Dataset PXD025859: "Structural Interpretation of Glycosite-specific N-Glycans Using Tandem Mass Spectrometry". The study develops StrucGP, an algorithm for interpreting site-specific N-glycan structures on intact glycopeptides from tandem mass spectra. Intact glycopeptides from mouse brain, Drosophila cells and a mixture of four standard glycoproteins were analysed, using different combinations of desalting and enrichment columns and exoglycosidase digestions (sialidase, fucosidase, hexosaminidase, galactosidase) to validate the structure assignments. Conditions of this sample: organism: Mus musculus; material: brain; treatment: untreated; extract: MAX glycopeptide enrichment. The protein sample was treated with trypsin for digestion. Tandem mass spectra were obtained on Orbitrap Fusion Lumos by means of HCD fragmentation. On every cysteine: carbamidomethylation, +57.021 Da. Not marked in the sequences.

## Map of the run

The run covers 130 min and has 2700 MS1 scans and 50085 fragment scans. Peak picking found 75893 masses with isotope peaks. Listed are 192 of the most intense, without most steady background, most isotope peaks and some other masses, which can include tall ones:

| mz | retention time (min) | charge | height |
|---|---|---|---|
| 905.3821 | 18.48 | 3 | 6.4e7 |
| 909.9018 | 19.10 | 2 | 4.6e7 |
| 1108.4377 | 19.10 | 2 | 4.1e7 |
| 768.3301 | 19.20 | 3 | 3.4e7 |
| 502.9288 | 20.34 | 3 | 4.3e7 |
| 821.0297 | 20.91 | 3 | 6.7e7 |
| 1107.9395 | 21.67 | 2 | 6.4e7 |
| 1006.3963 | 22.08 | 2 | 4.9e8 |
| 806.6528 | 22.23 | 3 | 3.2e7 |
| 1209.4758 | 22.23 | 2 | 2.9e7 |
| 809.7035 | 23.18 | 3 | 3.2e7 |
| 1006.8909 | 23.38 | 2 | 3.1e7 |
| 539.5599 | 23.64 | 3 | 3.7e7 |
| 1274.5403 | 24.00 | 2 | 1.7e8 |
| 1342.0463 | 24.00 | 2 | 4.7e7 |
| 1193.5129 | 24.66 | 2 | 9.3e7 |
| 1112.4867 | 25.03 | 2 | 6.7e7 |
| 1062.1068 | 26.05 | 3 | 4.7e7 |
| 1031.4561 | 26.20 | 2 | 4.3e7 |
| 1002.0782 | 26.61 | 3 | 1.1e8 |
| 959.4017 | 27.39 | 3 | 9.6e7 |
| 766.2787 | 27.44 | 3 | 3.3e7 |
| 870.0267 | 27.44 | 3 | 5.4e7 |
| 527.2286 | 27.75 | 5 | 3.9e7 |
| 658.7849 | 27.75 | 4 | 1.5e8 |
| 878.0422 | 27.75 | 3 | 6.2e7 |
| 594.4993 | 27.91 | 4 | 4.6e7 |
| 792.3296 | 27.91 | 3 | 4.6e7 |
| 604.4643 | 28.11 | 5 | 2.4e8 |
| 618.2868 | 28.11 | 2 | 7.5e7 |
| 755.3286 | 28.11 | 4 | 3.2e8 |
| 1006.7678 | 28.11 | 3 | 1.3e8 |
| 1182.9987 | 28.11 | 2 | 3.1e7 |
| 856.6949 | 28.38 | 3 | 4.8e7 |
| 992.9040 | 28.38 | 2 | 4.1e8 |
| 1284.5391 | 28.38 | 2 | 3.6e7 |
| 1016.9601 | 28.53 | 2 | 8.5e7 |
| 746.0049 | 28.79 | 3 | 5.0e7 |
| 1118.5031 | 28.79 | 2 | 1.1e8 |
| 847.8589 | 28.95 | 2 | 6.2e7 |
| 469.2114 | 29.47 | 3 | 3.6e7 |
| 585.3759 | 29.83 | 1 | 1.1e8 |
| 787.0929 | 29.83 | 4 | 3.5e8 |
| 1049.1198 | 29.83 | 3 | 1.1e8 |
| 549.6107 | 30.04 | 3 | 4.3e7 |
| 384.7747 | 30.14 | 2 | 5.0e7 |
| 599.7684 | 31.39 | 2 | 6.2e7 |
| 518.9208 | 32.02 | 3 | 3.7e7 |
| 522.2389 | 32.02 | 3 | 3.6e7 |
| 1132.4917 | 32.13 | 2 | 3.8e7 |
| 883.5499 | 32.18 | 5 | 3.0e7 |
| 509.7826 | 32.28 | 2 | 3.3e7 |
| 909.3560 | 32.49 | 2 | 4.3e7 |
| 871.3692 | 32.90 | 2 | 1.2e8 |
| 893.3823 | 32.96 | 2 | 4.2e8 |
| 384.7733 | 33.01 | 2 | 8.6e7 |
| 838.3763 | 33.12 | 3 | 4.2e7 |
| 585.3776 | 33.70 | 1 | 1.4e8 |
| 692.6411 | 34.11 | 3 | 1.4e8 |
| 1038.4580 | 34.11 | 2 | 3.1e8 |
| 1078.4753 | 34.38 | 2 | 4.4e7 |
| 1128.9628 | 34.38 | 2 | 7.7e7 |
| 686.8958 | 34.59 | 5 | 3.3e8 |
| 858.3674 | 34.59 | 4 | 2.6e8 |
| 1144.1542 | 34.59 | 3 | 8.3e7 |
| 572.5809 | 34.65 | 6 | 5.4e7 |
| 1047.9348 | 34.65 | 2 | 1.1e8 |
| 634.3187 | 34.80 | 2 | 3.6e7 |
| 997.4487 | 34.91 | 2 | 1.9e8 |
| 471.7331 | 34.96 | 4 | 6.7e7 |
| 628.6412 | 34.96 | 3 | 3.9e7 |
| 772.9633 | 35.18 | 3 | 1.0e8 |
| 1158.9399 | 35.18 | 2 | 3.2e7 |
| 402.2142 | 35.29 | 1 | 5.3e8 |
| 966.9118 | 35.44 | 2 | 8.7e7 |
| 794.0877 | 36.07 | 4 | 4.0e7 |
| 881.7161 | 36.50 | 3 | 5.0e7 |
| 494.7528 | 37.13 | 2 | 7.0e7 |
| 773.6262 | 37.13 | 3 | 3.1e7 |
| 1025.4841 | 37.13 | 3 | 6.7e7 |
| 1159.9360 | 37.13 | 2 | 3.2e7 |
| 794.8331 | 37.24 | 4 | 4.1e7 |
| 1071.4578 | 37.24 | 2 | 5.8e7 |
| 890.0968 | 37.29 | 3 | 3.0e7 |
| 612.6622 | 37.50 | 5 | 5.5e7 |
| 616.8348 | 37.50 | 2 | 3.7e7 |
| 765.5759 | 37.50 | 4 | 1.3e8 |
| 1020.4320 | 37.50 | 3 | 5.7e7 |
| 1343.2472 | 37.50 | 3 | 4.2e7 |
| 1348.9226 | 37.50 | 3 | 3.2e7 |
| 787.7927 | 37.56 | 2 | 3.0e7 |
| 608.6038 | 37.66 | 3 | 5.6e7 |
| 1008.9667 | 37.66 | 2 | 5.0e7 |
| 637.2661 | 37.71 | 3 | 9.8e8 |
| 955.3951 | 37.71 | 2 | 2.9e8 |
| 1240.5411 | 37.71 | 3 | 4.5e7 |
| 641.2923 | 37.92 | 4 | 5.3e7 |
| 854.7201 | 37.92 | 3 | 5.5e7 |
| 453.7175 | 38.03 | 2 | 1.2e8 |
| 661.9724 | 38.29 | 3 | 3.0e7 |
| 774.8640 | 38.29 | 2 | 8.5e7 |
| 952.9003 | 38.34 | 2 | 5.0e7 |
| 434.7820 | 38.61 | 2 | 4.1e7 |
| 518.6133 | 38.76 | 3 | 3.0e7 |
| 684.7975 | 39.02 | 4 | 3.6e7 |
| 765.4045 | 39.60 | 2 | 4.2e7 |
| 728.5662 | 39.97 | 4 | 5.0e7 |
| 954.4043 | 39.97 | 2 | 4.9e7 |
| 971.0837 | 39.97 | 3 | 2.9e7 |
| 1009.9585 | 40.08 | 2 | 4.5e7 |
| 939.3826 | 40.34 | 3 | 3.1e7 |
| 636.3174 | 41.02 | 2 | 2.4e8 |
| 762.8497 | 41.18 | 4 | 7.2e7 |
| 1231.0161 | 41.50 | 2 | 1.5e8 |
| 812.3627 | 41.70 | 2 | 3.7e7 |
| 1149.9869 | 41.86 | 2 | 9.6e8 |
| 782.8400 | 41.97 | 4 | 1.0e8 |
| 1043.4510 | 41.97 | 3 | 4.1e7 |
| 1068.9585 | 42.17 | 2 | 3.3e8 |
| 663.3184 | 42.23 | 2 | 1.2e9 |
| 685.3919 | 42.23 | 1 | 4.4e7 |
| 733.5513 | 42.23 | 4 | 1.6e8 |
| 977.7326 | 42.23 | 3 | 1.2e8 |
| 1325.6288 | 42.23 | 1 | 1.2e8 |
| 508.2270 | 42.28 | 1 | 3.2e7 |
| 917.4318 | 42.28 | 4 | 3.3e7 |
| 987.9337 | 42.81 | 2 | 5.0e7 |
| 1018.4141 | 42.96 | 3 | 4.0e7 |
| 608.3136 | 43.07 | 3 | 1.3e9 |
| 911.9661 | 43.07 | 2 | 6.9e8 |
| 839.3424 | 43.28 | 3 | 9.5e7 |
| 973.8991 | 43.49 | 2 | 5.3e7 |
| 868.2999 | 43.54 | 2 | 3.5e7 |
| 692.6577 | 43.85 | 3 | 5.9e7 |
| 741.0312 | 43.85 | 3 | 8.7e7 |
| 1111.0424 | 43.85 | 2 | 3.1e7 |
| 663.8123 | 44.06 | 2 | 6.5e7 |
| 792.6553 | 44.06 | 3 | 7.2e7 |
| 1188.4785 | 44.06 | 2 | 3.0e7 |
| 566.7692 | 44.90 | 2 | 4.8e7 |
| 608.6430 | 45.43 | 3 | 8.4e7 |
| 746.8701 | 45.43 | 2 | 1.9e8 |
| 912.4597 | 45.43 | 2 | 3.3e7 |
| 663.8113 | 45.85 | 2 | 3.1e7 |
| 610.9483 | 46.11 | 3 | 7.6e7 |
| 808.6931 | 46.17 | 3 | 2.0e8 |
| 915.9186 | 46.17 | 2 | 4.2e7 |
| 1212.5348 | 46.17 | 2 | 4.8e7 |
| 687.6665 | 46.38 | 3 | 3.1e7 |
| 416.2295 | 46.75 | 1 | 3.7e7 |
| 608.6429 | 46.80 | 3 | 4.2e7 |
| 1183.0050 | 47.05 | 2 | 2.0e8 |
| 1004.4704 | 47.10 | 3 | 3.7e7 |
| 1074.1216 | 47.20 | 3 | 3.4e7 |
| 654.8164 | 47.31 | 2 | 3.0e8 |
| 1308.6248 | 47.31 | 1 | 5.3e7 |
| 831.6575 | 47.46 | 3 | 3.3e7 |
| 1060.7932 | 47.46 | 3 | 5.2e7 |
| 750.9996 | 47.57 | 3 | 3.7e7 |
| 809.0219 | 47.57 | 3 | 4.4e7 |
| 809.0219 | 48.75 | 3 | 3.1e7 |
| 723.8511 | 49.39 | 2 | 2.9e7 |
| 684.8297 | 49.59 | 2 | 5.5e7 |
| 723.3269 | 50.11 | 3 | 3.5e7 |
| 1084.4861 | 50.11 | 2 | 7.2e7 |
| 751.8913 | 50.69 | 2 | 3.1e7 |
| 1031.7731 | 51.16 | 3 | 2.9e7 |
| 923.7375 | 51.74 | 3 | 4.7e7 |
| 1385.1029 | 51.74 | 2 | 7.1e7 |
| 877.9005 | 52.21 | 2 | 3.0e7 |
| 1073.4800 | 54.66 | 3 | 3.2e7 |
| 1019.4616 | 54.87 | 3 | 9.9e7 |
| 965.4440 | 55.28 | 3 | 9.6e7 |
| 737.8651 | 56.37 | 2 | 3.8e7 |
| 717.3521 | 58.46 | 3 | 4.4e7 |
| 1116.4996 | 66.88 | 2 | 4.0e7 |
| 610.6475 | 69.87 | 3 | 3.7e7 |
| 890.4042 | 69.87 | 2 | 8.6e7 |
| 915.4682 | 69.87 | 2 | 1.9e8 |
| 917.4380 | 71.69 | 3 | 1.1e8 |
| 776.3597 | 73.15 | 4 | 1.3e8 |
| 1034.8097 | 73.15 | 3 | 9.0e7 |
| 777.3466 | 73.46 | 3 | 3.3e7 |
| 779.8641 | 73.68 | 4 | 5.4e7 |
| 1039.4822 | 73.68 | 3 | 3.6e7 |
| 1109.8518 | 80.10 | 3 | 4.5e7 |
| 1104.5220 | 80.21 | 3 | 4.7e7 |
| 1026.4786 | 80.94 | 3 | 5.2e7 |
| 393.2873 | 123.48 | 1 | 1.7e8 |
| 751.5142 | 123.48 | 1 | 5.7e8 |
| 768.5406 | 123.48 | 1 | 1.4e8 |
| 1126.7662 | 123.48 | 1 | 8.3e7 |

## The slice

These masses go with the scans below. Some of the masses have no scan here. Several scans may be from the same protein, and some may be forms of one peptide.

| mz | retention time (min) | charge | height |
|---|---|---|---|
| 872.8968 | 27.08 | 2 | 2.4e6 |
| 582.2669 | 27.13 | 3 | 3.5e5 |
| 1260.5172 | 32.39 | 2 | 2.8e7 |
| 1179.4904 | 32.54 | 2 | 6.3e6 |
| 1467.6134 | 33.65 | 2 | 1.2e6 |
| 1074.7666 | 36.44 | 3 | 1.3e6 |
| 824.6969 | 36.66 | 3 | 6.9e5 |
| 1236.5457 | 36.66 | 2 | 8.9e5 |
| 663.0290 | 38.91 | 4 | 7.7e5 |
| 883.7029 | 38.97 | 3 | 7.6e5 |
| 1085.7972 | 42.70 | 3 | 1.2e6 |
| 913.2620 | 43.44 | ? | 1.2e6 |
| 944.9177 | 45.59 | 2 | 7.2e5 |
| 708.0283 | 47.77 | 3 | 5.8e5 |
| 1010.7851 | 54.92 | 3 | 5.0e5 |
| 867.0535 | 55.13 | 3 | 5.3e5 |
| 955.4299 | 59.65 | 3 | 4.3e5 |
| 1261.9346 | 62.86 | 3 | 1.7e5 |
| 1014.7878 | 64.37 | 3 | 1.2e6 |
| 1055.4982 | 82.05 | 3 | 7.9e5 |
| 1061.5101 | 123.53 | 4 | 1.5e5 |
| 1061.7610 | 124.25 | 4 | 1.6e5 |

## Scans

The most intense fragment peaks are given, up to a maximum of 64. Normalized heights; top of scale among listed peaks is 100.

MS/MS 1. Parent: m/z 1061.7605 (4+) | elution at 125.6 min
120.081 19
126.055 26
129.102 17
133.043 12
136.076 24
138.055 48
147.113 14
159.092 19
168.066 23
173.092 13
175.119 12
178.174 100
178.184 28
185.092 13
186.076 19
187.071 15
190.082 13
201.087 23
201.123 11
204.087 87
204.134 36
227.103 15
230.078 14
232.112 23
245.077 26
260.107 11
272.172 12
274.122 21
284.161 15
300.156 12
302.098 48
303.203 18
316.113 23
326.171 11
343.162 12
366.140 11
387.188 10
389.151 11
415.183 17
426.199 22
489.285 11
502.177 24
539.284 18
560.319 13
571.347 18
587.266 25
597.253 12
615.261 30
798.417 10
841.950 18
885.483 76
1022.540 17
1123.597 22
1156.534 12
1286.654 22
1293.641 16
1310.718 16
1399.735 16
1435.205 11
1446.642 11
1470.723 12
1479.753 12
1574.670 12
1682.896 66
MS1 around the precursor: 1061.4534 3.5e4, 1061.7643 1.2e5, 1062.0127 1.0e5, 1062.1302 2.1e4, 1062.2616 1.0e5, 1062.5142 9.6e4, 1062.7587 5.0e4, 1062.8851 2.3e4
Matched peaks:
147.113 → y1 +K
204.134 → y2 +G
303.203 → y3 +V
489.285 → y4 +W
560.319 → y5 +A
885.483 → y8 +PEV
1022.540 → y9 +H
1123.597 → y10 +T
1286.654 → y11 +Y
1399.735 → y12 +I
1682.896 → y15 +PSV
841.950 → y15^2
1435.205 → y26^2
1470.723 → y27^2 +A
201.087 → b2 +AE
316.113 → b3 +D
502.177 → b5 +EG
615.261 → b6 +I
129.102 → y1-H2O
597.253 → b6-H2O
173.092 → a2
587.266 → a6
260.107 → int. GMA
284.161 → int. VPS
300.156 → int. EGI
302.098 → int. DEG
326.171 → int. PEV
389.151 → int. CVE
415.183 → int. DEGI
133.043 → imm(C(cam))
136.076 → imm(Y)
159.092 → imm(W)
Candidate: AEDEGIICVEGMAGGAVHIDYN(deam)CVPSVIYTHPEVAWVGK
ID confidence: about even
Also possible: AEDEGIICVEGMAGGAVHIDYNCVPSVIYTHPEVAWVGK isolated at M+1 (less likely)
The 1 Da shift has two readings: isotope or deamidation.
Source protein: Dihydrolipoyl dehydrogenase, mitochondrial (Dld, O08749), if the peptide is right

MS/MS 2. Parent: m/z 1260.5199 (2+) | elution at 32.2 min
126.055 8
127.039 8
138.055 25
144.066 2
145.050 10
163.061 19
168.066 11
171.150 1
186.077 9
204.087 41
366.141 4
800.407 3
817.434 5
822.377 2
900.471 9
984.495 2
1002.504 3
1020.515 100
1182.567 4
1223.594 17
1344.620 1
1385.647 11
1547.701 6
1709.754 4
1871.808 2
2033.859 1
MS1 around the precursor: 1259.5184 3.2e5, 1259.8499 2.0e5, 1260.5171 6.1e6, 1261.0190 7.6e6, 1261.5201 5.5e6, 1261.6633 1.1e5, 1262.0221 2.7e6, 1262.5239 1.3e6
Matched peaks: no assignments
Candidate: unidentified

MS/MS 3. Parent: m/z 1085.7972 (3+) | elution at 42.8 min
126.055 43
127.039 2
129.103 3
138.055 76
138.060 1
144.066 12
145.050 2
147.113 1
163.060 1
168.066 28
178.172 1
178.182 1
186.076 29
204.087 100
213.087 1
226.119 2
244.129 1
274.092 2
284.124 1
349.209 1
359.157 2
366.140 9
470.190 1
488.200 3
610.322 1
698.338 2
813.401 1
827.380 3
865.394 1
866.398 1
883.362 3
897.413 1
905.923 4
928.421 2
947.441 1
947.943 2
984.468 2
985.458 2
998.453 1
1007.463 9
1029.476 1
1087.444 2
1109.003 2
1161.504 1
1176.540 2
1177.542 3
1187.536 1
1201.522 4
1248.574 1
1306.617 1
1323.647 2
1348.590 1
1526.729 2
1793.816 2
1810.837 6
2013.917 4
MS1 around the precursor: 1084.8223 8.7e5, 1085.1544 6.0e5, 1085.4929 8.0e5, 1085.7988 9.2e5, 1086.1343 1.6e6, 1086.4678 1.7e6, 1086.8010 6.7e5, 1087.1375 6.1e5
Matched peaks:
147.113 → y1 +K
349.209 → y3 +TT
610.322 → y5 +FN
984.468 → y9
1323.647 → y12 +PLE
244.129 → b2 +KD
359.157 → b3 +D
488.200 → b4 +E
698.338 → b6 +PL
827.380 → b7 +E
928.421 → b8 +T
1029.476 → b9 +T
1201.522 → b11 +GD
1348.590 → b12 +F
129.103 → y1-H2O
866.398 → y8-NH3
1306.617 → y12-NH3
226.119 → b2-H2O
470.190 → b4-H2O
284.124 → b5-H2O^2
138.055 → oxonium HexNAc fragment
144.066 → oxonium HexNAc fragment
168.066 → oxonium HexNAc-2H2O
186.076 → oxonium HexNAc-H2O
204.087 → oxonium HexNAc
366.140 → oxonium HexHexNAc
905.923 → Y0^2
1007.463 → Y1^2
1109.003 → Y2^2
1810.837 → Y0
2013.917 → Y1
Candidate: KDDEPLETTGDFNTTK, glycosylated (about 1445 Da of glycan, composition uncertain)
ID confidence: highly likely
Source protein: Embigin (Emb, P21995)

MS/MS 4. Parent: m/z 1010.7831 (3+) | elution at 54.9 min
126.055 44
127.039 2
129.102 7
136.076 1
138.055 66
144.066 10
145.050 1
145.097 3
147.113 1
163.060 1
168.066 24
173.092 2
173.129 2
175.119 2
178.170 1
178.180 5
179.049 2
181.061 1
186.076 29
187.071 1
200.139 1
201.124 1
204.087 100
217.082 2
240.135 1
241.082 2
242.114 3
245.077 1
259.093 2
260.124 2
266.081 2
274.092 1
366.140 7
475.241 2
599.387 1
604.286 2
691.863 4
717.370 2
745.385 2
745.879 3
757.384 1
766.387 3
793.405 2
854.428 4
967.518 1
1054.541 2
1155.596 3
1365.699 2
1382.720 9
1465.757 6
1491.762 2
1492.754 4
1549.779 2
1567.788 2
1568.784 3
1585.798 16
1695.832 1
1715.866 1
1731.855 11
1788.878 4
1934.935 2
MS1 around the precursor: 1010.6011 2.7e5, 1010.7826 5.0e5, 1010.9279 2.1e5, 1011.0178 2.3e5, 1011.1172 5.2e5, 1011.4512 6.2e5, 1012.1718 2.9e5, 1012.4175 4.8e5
Matched peaks:
175.119 → y1 +R
475.241 → y3 +NW
604.286 → y4 +E
717.370 → y5 +I
854.428 → y6 +H
967.518 → y7 +I
1054.541 → y8 +S
1155.596 → y9 +T
200.139 → a2
138.055 → oxonium HexNAc fragment
144.066 → oxonium HexNAc fragment
168.066 → oxonium HexNAc-2H2O
186.076 → oxonium HexNAc-H2O
204.087 → oxonium HexNAc
366.140 → oxonium HexHexNAc
691.863 → Y0^2
793.405 → Y1^2
1382.720 → Y0
1585.798 → Y1
1731.855 → Y1+Fuc
1788.878 → Y2
1934.935 → Y2+Fuc
173.129 → int. SI-CO
201.124 → int. SI
Candidate: N(HexNAc5Hex3Fuc1)ITSIHIENWR
ID confidence: highly likely
Source protein: NT-3 growth factor receptor (Ntrk3, Q6VNS1)

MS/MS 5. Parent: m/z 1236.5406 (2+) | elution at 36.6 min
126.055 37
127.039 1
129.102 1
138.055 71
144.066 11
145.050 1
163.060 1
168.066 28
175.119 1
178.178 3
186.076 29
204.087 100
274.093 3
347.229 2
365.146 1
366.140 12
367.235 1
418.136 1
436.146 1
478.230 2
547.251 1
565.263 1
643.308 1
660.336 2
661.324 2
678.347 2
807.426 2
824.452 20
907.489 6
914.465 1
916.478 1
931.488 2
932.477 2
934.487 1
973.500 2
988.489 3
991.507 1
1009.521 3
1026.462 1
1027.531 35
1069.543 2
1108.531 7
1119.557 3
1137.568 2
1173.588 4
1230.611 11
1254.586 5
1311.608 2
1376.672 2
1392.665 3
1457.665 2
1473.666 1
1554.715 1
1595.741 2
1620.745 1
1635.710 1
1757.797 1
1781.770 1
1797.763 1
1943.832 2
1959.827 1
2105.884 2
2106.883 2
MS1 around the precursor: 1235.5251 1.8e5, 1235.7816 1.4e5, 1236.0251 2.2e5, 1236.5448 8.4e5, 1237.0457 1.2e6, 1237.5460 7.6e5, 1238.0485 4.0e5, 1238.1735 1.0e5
Matched peaks:
347.229 → y3 +SLK
365.146 → b3 +YSN
478.230 → b4 +L
565.263 → b5 +S
678.347 → b6 +L
129.102 → y1-H2O
547.251 → b5-H2O
660.336 → b6-H2O
661.324 → b6-NH3
138.055 → oxonium HexNAc fragment
144.066 → oxonium HexNAc fragment
168.066 → oxonium HexNAc-2H2O
186.076 → oxonium HexNAc-H2O
204.087 → oxonium HexNAc
366.140 → oxonium HexHexNAc
824.452 → Y0
1027.531 → Y1
1173.588 → Y1+Fuc
1230.611 → Y2
1376.672 → Y2+Fuc
1392.665 → Y3
1554.715 → Y4
Candidate: YSN(HexNAc5Hex3Fuc1)LSLK
ID confidence: highly likely
Source protein: Embigin (Emb, P21995)

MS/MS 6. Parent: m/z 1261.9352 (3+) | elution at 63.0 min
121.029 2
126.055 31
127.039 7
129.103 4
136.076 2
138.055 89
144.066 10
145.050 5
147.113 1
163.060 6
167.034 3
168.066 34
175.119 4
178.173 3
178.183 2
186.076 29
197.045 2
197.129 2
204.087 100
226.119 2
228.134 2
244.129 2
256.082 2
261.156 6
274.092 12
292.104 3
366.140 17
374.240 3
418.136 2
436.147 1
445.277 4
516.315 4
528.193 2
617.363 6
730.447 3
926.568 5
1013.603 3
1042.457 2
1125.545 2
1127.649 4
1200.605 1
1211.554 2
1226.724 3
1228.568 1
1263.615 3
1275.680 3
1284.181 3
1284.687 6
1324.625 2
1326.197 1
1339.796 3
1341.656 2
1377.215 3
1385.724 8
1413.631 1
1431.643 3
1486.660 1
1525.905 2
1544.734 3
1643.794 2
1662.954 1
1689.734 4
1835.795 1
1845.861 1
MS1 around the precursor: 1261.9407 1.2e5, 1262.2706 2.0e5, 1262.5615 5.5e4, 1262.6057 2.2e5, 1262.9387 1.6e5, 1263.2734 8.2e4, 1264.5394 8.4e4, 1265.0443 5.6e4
Matched peaks:
147.113 → y1 +K
261.156 → y2 +N
374.240 → y3 +I
445.277 → y4 +A
516.315 → y5 +A
617.363 → y6 +T
730.447 → y7 +I
926.568 → y9 +PV
1013.603 → y10 +S
1127.649 → y11 +N
1339.796 → y13 +IV
1525.905 → y15 +SV
1662.954 → y16 +H
1042.457 → b10
1228.568 → b12 +SV
1341.656 → b13 +I
129.103 → y1-H2O
244.129 → y2-NH3
1324.625 → b13-NH3
138.055 → oxonium HexNAc fragment
144.066 → oxonium HexNAc fragment
168.066 → oxonium HexNAc-2H2O
186.076 → oxonium HexNAc-H2O
204.087 → oxonium HexNAc
366.140 → oxonium HexHexNAc
528.193 → oxonium Hex2HexNAc
1284.181 → Y0^2
1385.724 → Y1^2
197.129 → int. PV
228.134 → int. IN
1284.687 → Y0^2+i
Candidate: LGTEAMSTNHSVIVNSPVITAAINK plus an N-glycan near 1216 Da; its composition is open
ID confidence: highly likely
Source protein: Adhesion G protein-coupled receptor L3 (Adgrl3, Q80TS3)

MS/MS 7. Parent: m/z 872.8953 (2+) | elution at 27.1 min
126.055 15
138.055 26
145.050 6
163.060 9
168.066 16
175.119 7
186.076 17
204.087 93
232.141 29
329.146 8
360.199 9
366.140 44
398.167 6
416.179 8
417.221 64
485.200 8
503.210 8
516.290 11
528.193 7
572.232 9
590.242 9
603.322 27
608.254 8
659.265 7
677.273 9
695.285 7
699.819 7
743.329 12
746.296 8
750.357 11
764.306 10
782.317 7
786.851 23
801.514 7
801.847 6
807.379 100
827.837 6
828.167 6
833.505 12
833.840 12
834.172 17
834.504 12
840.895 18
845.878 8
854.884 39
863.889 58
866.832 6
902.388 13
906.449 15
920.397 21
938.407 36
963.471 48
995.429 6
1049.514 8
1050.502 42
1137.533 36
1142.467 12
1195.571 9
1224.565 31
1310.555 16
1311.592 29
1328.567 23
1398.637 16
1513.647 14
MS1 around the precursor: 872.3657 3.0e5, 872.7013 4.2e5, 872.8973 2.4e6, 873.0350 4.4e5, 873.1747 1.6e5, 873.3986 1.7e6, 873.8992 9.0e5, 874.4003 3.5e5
Matched peaks:
175.119 → y1 +R
232.141 → y2 +G
360.199 → y3 +Q
417.221 → y4 +G
516.290 → y5 +V
603.322 → y6 +S
750.357 → y7 +M(ox)
807.379 → y8 +G
906.449 → y9 +V
963.471 → y10 +G
1050.502 → y11 +S
1137.533 → y12 +S
1224.565 → y13 +S
1311.592 → y14 +S
1398.637 → y15 +S
699.819 → y15^2
743.329 → y16^2 +S
786.851 → y17^2 +S
608.254 → b7
695.285 → b8 +S
782.317 → b9 +S
938.407 → b11 +GV
995.429 → b12 +G
1142.467 → b13 +M(ox)
1328.567 → b15 +SV
1513.647 → b17 +GQ
329.146 → b4-H2O
416.179 → b5-H2O
503.210 → b6-H2O
590.242 → b7-H2O
677.273 → b8-H2O
764.306 → b9-H2O
920.397 → b11-H2O
1310.555 → b15-H2O
840.895 → p-CH4SO^2
863.889 → p-H2O^2
Candidate: ATSSSSSSSGVGM(ox)SVGQGR
ID confidence: almost certain
Source protein: Lamin-B2 (Lmnb2, P21619)

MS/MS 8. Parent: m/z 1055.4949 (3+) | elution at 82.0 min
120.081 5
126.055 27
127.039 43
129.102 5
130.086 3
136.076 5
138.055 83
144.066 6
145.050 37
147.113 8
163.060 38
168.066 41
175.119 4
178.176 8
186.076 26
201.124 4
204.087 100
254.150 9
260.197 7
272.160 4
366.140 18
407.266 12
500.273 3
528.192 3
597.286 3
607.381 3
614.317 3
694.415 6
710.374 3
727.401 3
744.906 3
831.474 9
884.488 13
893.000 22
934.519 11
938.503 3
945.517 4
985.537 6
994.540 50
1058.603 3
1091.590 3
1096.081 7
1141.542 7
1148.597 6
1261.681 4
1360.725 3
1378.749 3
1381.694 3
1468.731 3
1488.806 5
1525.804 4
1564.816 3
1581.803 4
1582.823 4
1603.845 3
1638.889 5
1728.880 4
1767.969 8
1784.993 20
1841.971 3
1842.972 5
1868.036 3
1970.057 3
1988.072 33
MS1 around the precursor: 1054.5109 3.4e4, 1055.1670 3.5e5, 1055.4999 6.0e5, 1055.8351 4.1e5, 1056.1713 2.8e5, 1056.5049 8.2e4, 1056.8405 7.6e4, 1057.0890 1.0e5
Matched peaks:
147.113 → y1 +K
260.197 → y2 +L
407.266 → y3 +F
607.381 → y5 +SI
694.415 → y6 +S
831.474 → y7 +H
945.517 → y8 +N
1058.603 → y9 +L
201.124 → b2 +LS
272.160 → b3 +A
500.273 → b5 +LD
614.317 → b6 +N
727.401 → b7 +L
1091.590 → b10 +LNH
1525.804 → b14
1638.889 → b15 +L
129.102 → y1-H2O
130.086 → y1-NH3
254.150 → b3-H2O
597.286 → b6-NH3
710.374 → b7-NH3
1360.725 → b13-H2O
138.055 → oxonium HexNAc fragment
144.066 → oxonium HexNAc fragment
168.066 → oxonium HexNAc-2H2O
186.076 → oxonium HexNAc-H2O
204.087 → oxonium HexNAc
366.140 → oxonium HexHexNAc
528.192 → oxonium Hex2HexNAc
893.000 → Y0^2
994.540 → Y1^2
1096.081 → Y2^2
1784.993 → Y0
1988.072 → Y1
120.081 → imm(F)
Candidate: LSALDNLLN(HexNAc2Hex6)HSSIFLK isolated at M+1
ID confidence: highly likely
Source protein: Hypoxia up-regulated protein 1 (Hyou1, Q9JKR6)

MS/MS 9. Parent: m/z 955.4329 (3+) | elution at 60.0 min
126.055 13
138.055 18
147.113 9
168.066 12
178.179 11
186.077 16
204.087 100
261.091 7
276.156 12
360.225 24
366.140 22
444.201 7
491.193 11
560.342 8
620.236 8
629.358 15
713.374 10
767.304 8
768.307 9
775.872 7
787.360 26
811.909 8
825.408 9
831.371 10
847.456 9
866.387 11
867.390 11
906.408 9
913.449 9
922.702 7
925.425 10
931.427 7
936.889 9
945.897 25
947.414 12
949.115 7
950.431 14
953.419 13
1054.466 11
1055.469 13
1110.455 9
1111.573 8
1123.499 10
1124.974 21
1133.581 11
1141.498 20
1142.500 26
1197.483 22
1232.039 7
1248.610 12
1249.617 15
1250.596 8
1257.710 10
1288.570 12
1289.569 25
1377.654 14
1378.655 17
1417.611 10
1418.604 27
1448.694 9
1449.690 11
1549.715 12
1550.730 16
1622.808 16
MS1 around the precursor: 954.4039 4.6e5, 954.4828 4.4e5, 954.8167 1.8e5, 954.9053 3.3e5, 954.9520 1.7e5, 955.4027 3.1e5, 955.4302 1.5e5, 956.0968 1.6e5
Matched peaks:
147.113 → y1 +K
360.225 → y3 +NV
560.342 → y5 +TV
847.456 → y8 +SEA
1550.730 → y15
775.872 → y15^2
825.408 → y16^2 +V
Candidate: IDDAGIY(ph)KCVVSSVEEGDSEATVNVK
ID confidence: about even
Source protein: Neural cell adhesion molecule 1 (NCAM1, P13590, Gallus gallus), if the peptide is right

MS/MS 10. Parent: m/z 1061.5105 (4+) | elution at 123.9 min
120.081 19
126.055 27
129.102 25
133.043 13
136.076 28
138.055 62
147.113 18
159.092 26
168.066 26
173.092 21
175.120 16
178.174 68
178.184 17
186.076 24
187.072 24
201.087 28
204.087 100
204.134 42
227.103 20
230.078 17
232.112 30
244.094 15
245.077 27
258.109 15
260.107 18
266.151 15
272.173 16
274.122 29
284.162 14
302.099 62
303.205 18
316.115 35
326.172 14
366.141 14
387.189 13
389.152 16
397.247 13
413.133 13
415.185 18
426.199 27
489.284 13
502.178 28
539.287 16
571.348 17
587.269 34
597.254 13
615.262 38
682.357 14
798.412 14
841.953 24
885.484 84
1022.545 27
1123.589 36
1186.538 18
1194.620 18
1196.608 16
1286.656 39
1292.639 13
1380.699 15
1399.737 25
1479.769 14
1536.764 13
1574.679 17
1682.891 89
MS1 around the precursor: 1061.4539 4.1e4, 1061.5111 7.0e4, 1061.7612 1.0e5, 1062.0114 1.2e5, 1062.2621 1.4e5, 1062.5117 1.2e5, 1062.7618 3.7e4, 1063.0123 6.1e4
Matched peaks:
147.113 → y1 +K
204.134 → y2 +G
303.205 → y3 +V
489.284 → y4 +W
885.484 → y8
1022.545 → y9 +H
1123.589 → y10 +T
1286.656 → y11 +Y
1399.737 → y12 +I
1682.891 → y15 +PSV
841.953 → y15^2
1292.639 → y22^2
201.087 → b2 +AE
316.115 → b3 +D
502.178 → b5 +EG
615.262 → b6 +I
129.102 → y1-H2O
597.254 → b6-H2O
173.092 → a2
587.269 → a6
260.107 → int. GMA
266.151 → int. VPS-H2O
284.162 → int. VPS
302.099 → int. DEG
326.172 → int. PEV
389.152 → int. CVE
397.247 → int. PSVI
415.185 → int. DEGI
682.357 → int. PEVAWV
133.043 → imm(C(cam))
136.076 → imm(Y)
159.092 → imm(W)
Candidate: AEDEGIICVEGMAGGAVHIDYNCVPSVIYTHPEVAWVGK
ID confidence: more likely than not
Also possible: AEDEGILCVEGMAGGAVHIDYNCVPSVIYTHPEVAWVGK (less likely)
Leucine and isoleucine cannot be told apart here.
Source protein: Dihydrolipoyl dehydrogenase, mitochondrial (Dld, O08749)

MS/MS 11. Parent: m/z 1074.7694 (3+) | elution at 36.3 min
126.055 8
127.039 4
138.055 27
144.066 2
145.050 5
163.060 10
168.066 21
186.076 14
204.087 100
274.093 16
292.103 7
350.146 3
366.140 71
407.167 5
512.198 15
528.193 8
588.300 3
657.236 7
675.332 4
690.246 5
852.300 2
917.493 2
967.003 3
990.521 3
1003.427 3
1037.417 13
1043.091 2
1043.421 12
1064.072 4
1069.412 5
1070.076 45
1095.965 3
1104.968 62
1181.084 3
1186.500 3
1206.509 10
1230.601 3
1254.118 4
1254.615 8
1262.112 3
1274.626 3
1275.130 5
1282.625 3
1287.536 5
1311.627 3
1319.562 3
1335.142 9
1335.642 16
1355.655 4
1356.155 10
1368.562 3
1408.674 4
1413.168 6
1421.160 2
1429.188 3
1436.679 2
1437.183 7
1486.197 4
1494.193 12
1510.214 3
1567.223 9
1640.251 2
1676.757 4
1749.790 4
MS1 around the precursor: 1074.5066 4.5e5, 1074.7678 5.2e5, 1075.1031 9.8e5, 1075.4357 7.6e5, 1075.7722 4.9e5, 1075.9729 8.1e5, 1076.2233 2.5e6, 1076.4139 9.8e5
Matched peaks: no assignments
Candidate: no peptide assigned

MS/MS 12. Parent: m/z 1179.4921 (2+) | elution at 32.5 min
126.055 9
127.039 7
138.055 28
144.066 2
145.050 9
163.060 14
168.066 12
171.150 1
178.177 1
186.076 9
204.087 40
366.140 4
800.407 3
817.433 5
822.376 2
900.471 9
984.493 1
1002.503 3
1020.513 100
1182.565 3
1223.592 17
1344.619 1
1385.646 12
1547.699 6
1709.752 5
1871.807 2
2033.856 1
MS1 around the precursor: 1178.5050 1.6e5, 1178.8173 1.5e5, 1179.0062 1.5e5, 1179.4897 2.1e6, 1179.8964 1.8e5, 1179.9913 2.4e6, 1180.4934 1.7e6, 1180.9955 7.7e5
Matched peaks: no assignments
Candidate: unassigned

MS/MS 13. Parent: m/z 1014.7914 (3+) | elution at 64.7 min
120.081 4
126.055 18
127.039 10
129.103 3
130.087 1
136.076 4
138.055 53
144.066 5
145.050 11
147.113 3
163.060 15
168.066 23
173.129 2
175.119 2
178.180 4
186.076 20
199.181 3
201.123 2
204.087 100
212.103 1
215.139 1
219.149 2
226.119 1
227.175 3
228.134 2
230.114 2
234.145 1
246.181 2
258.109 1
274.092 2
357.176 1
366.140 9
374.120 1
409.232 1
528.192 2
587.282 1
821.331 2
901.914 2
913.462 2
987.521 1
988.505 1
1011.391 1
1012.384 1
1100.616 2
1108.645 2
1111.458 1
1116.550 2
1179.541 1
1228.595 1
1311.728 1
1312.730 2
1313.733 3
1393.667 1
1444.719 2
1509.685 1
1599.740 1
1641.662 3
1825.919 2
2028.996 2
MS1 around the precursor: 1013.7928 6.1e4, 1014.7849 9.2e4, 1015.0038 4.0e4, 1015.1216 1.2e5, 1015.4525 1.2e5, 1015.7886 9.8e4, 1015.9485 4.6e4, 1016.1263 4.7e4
Matched peaks:
147.113 → y1 +K
246.181 → y2 +V
173.129 → y3^2 +V
1599.740 → y13
227.175 → b2 +LL
1179.541 → b9
129.103 → y1-H2O
130.087 → y1-NH3
587.282 → y10-NH3^2
199.181 → a2
138.055 → oxonium HexNAc fragment
144.066 → oxonium HexNAc fragment
168.066 → oxonium HexNAc-2H2O
186.076 → oxonium HexNAc-H2O
204.087 → oxonium HexNAc
366.140 → oxonium HexHexNAc
528.192 → oxonium Hex2HexNAc
1825.919 → Y0
2028.996 → Y1
120.081 → imm(F)
136.076 → imm(Y)
Candidate: LLFFDNYEHNTSVVK carrying about 1216 Da of N-glycan of unsettled composition
ID confidence: highly likely
Source protein: Sodium channel regulatory subunit beta-1 (Scn1b, P97952)

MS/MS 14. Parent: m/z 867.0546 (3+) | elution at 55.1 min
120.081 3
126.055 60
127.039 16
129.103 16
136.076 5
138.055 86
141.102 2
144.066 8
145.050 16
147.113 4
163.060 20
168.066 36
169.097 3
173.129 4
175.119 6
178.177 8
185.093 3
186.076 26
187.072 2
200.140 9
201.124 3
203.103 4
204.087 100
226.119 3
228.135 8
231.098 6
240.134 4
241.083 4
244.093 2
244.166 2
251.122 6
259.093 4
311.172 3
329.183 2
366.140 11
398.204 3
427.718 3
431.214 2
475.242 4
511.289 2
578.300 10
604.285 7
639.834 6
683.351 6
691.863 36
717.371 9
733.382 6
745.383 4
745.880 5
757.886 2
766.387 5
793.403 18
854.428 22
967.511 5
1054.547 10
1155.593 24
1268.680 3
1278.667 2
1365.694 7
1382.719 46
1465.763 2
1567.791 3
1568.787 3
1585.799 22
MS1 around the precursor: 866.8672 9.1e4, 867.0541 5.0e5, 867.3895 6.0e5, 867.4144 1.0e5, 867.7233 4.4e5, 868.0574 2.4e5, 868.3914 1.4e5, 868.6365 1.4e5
Matched peaks:
175.119 → y1 +R
475.242 → y3 +NW
604.285 → y4 +E
717.371 → y5 +I
854.428 → y6 +H
427.718 → y6^2
967.511 → y7 +I
1054.547 → y8 +S
1155.593 → y9 +T
578.300 → y9^2
1268.680 → y10 +I
228.135 → b2 +NI
329.183 → b3 +T
311.172 → b3-H2O
398.204 → b4-H2O
511.289 → b5-H2O
200.140 → a2
138.055 → oxonium HexNAc fragment
144.066 → oxonium HexNAc fragment
168.066 → oxonium HexNAc-2H2O
186.076 → oxonium HexNAc-H2O
204.087 → oxonium HexNAc
366.140 → oxonium HexHexNAc
691.863 → Y0^2
793.403 → Y1^2
1382.719 → Y0
1585.799 → Y1
173.129 → int. SI-CO
201.124 → int. SI
244.093 → int. EN
Candidate: N(HexNAc2Hex5)ITSIHIENWR
ID confidence: highly likely
Source protein: NT-3 growth factor receptor (Ntrk3, Q6VNS1)

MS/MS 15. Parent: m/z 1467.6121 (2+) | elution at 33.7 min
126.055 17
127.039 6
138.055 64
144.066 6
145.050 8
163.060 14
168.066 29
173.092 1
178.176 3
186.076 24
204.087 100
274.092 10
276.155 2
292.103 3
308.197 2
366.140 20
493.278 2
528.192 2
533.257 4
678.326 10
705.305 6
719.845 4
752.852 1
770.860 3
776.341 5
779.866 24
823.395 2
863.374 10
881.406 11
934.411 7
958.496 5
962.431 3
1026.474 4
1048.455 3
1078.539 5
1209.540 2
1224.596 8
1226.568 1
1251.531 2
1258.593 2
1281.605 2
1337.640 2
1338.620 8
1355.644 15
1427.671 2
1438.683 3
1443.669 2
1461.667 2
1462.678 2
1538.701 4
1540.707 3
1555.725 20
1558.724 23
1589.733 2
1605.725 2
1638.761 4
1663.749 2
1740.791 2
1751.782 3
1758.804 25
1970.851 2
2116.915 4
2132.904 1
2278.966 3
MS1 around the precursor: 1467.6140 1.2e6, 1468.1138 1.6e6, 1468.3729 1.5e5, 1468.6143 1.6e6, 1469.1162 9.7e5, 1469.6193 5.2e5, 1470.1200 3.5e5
Matched peaks:
276.155 → y2 +EK
533.257 → y4 +QE
705.305 → y6 +GD
776.341 → y7 +A
863.374 → y8 +S
934.411 → y9 +A
1048.455 → y10 +N
1258.593 → y12 +PL
1355.644 → y13 +P
678.326 → y13^2
1337.640 → y13-H2O
1338.620 → y13-NH3
173.092 → a2
138.055 → oxonium HexNAc fragment
144.066 → oxonium HexNAc fragment
168.066 → oxonium HexNAc-2H2O
186.076 → oxonium HexNAc-H2O
204.087 → oxonium HexNAc
366.140 → oxonium HexHexNAc
528.192 → oxonium Hex2HexNAc
1555.725 → Y0
1758.804 → Y1
308.197 → int. PPL
493.278 → int. PPLNA
Candidate: AEPPLNASAGDQEEK, glycosylated (about 1378 Da of glycan, composition uncertain)
ID confidence: highly likely
Source protein: Hypoxia up-regulated protein 1 (Hyou1, Q9JKR6)

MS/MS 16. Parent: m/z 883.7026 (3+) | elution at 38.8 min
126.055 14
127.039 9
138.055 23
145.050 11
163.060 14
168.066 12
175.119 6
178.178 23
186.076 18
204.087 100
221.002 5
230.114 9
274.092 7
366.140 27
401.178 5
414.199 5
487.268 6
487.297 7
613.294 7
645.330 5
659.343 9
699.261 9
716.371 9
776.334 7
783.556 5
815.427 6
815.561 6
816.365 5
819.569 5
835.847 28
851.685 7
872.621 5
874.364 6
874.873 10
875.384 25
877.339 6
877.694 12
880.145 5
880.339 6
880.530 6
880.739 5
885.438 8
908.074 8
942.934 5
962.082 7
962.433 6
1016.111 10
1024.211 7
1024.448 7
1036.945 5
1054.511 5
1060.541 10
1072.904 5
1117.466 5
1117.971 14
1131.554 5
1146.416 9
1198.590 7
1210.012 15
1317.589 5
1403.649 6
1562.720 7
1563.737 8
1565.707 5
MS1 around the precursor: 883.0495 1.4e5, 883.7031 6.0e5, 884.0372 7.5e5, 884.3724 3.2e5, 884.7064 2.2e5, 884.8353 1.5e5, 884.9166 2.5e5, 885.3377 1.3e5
Matched peaks:
175.119 → y1 +R
487.297 → y4 +PSK
1317.589 → y11
401.178 → b3 +RED
1146.416 → b9
877.694 → p-H2O^3
Candidate: REDEDEENEWGEEEEEQPSKR
ID confidence: highly likely
Source protein: Spliceosome associated factor 3, U4/U6 recycling protein (Sart3, Q9JLI8)

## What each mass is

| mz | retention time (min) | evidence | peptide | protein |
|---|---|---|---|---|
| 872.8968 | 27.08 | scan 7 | ATSSSSSSSGVGM(ox)SVGQGR | Lmnb2 |
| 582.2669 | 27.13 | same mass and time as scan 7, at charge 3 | ATSSSSSSSGVGM(ox)SVGQGR | Lmnb2 |
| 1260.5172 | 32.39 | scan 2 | unassigned | - |
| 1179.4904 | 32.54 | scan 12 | unassigned | - |
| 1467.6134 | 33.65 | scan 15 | AEPPLNASAGDQEEK, glycosylated (about 1378 Da of glycan, composition uncertain) | Hyou1 |
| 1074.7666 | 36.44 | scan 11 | unassigned | - |
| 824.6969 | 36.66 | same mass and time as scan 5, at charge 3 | YSN(HexNAc5Hex3Fuc1)LSLK | Emb |
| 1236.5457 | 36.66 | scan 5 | YSN(HexNAc5Hex3Fuc1)LSLK | Emb |
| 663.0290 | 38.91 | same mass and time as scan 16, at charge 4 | REDEDEENEWGEEEEEQPSKR | Sart3 |
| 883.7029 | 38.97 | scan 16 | REDEDEENEWGEEEEEQPSKR | Sart3 |
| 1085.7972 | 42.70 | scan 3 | KDDEPLETTGDFNTTK with an N-glycan of about 1445 Da, composition not settled | Emb |
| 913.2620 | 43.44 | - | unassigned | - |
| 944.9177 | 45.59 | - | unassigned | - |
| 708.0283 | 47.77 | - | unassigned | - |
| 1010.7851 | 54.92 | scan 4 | N(HexNAc5Hex3Fuc1)ITSIHIENWR | Ntrk3 |
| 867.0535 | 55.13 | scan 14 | N(HexNAc2Hex5)ITSIHIENWR | Ntrk3 |
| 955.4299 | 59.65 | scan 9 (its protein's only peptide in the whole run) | IDDAGIY(ph)KCVVSSVEEGDSEATVNVK (uncertain) | NCAM1, if the peptide is right (rests on one peptide) |
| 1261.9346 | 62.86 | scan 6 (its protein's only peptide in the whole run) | LGTEAMSTNHSVIVNSPVITAAINK plus an N-glycan near 1216 Da; its composition is open | Adgrl3 (rests on one peptide) |
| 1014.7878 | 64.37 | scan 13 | LLFFDNYEHNTSVVK, glycosylated (about 1216 Da of glycan, composition uncertain) | Scn1b |
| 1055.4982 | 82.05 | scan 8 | LSALDNLLN(HexNAc2Hex6)HSSIFLK isolated at M+1 | Hyou1 |
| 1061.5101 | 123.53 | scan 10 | AEDEGIICVEGMAGGAVHIDYNCVPSVIYTHPEVAWVGK (I or L uncertain) | Dld |
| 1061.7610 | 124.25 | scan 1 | AEDEGIICVEGMAGGAVHIDYN(deam)CVPSVIYTHPEVAWVGK (uncertain) | Dld, if the peptide is right |

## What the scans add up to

- Scans 3 and 5: 2 peptides of Embigin (Emb, P21995). These scans cover residues 53-59 and 106-121 of its 330 residues.
- Scans 8 and 15: 2 peptides of Hypoxia up-regulated protein 1 (Hyou1, Q9JKR6). These scans cover residues 822-837 and 926-940 of its 999 residues.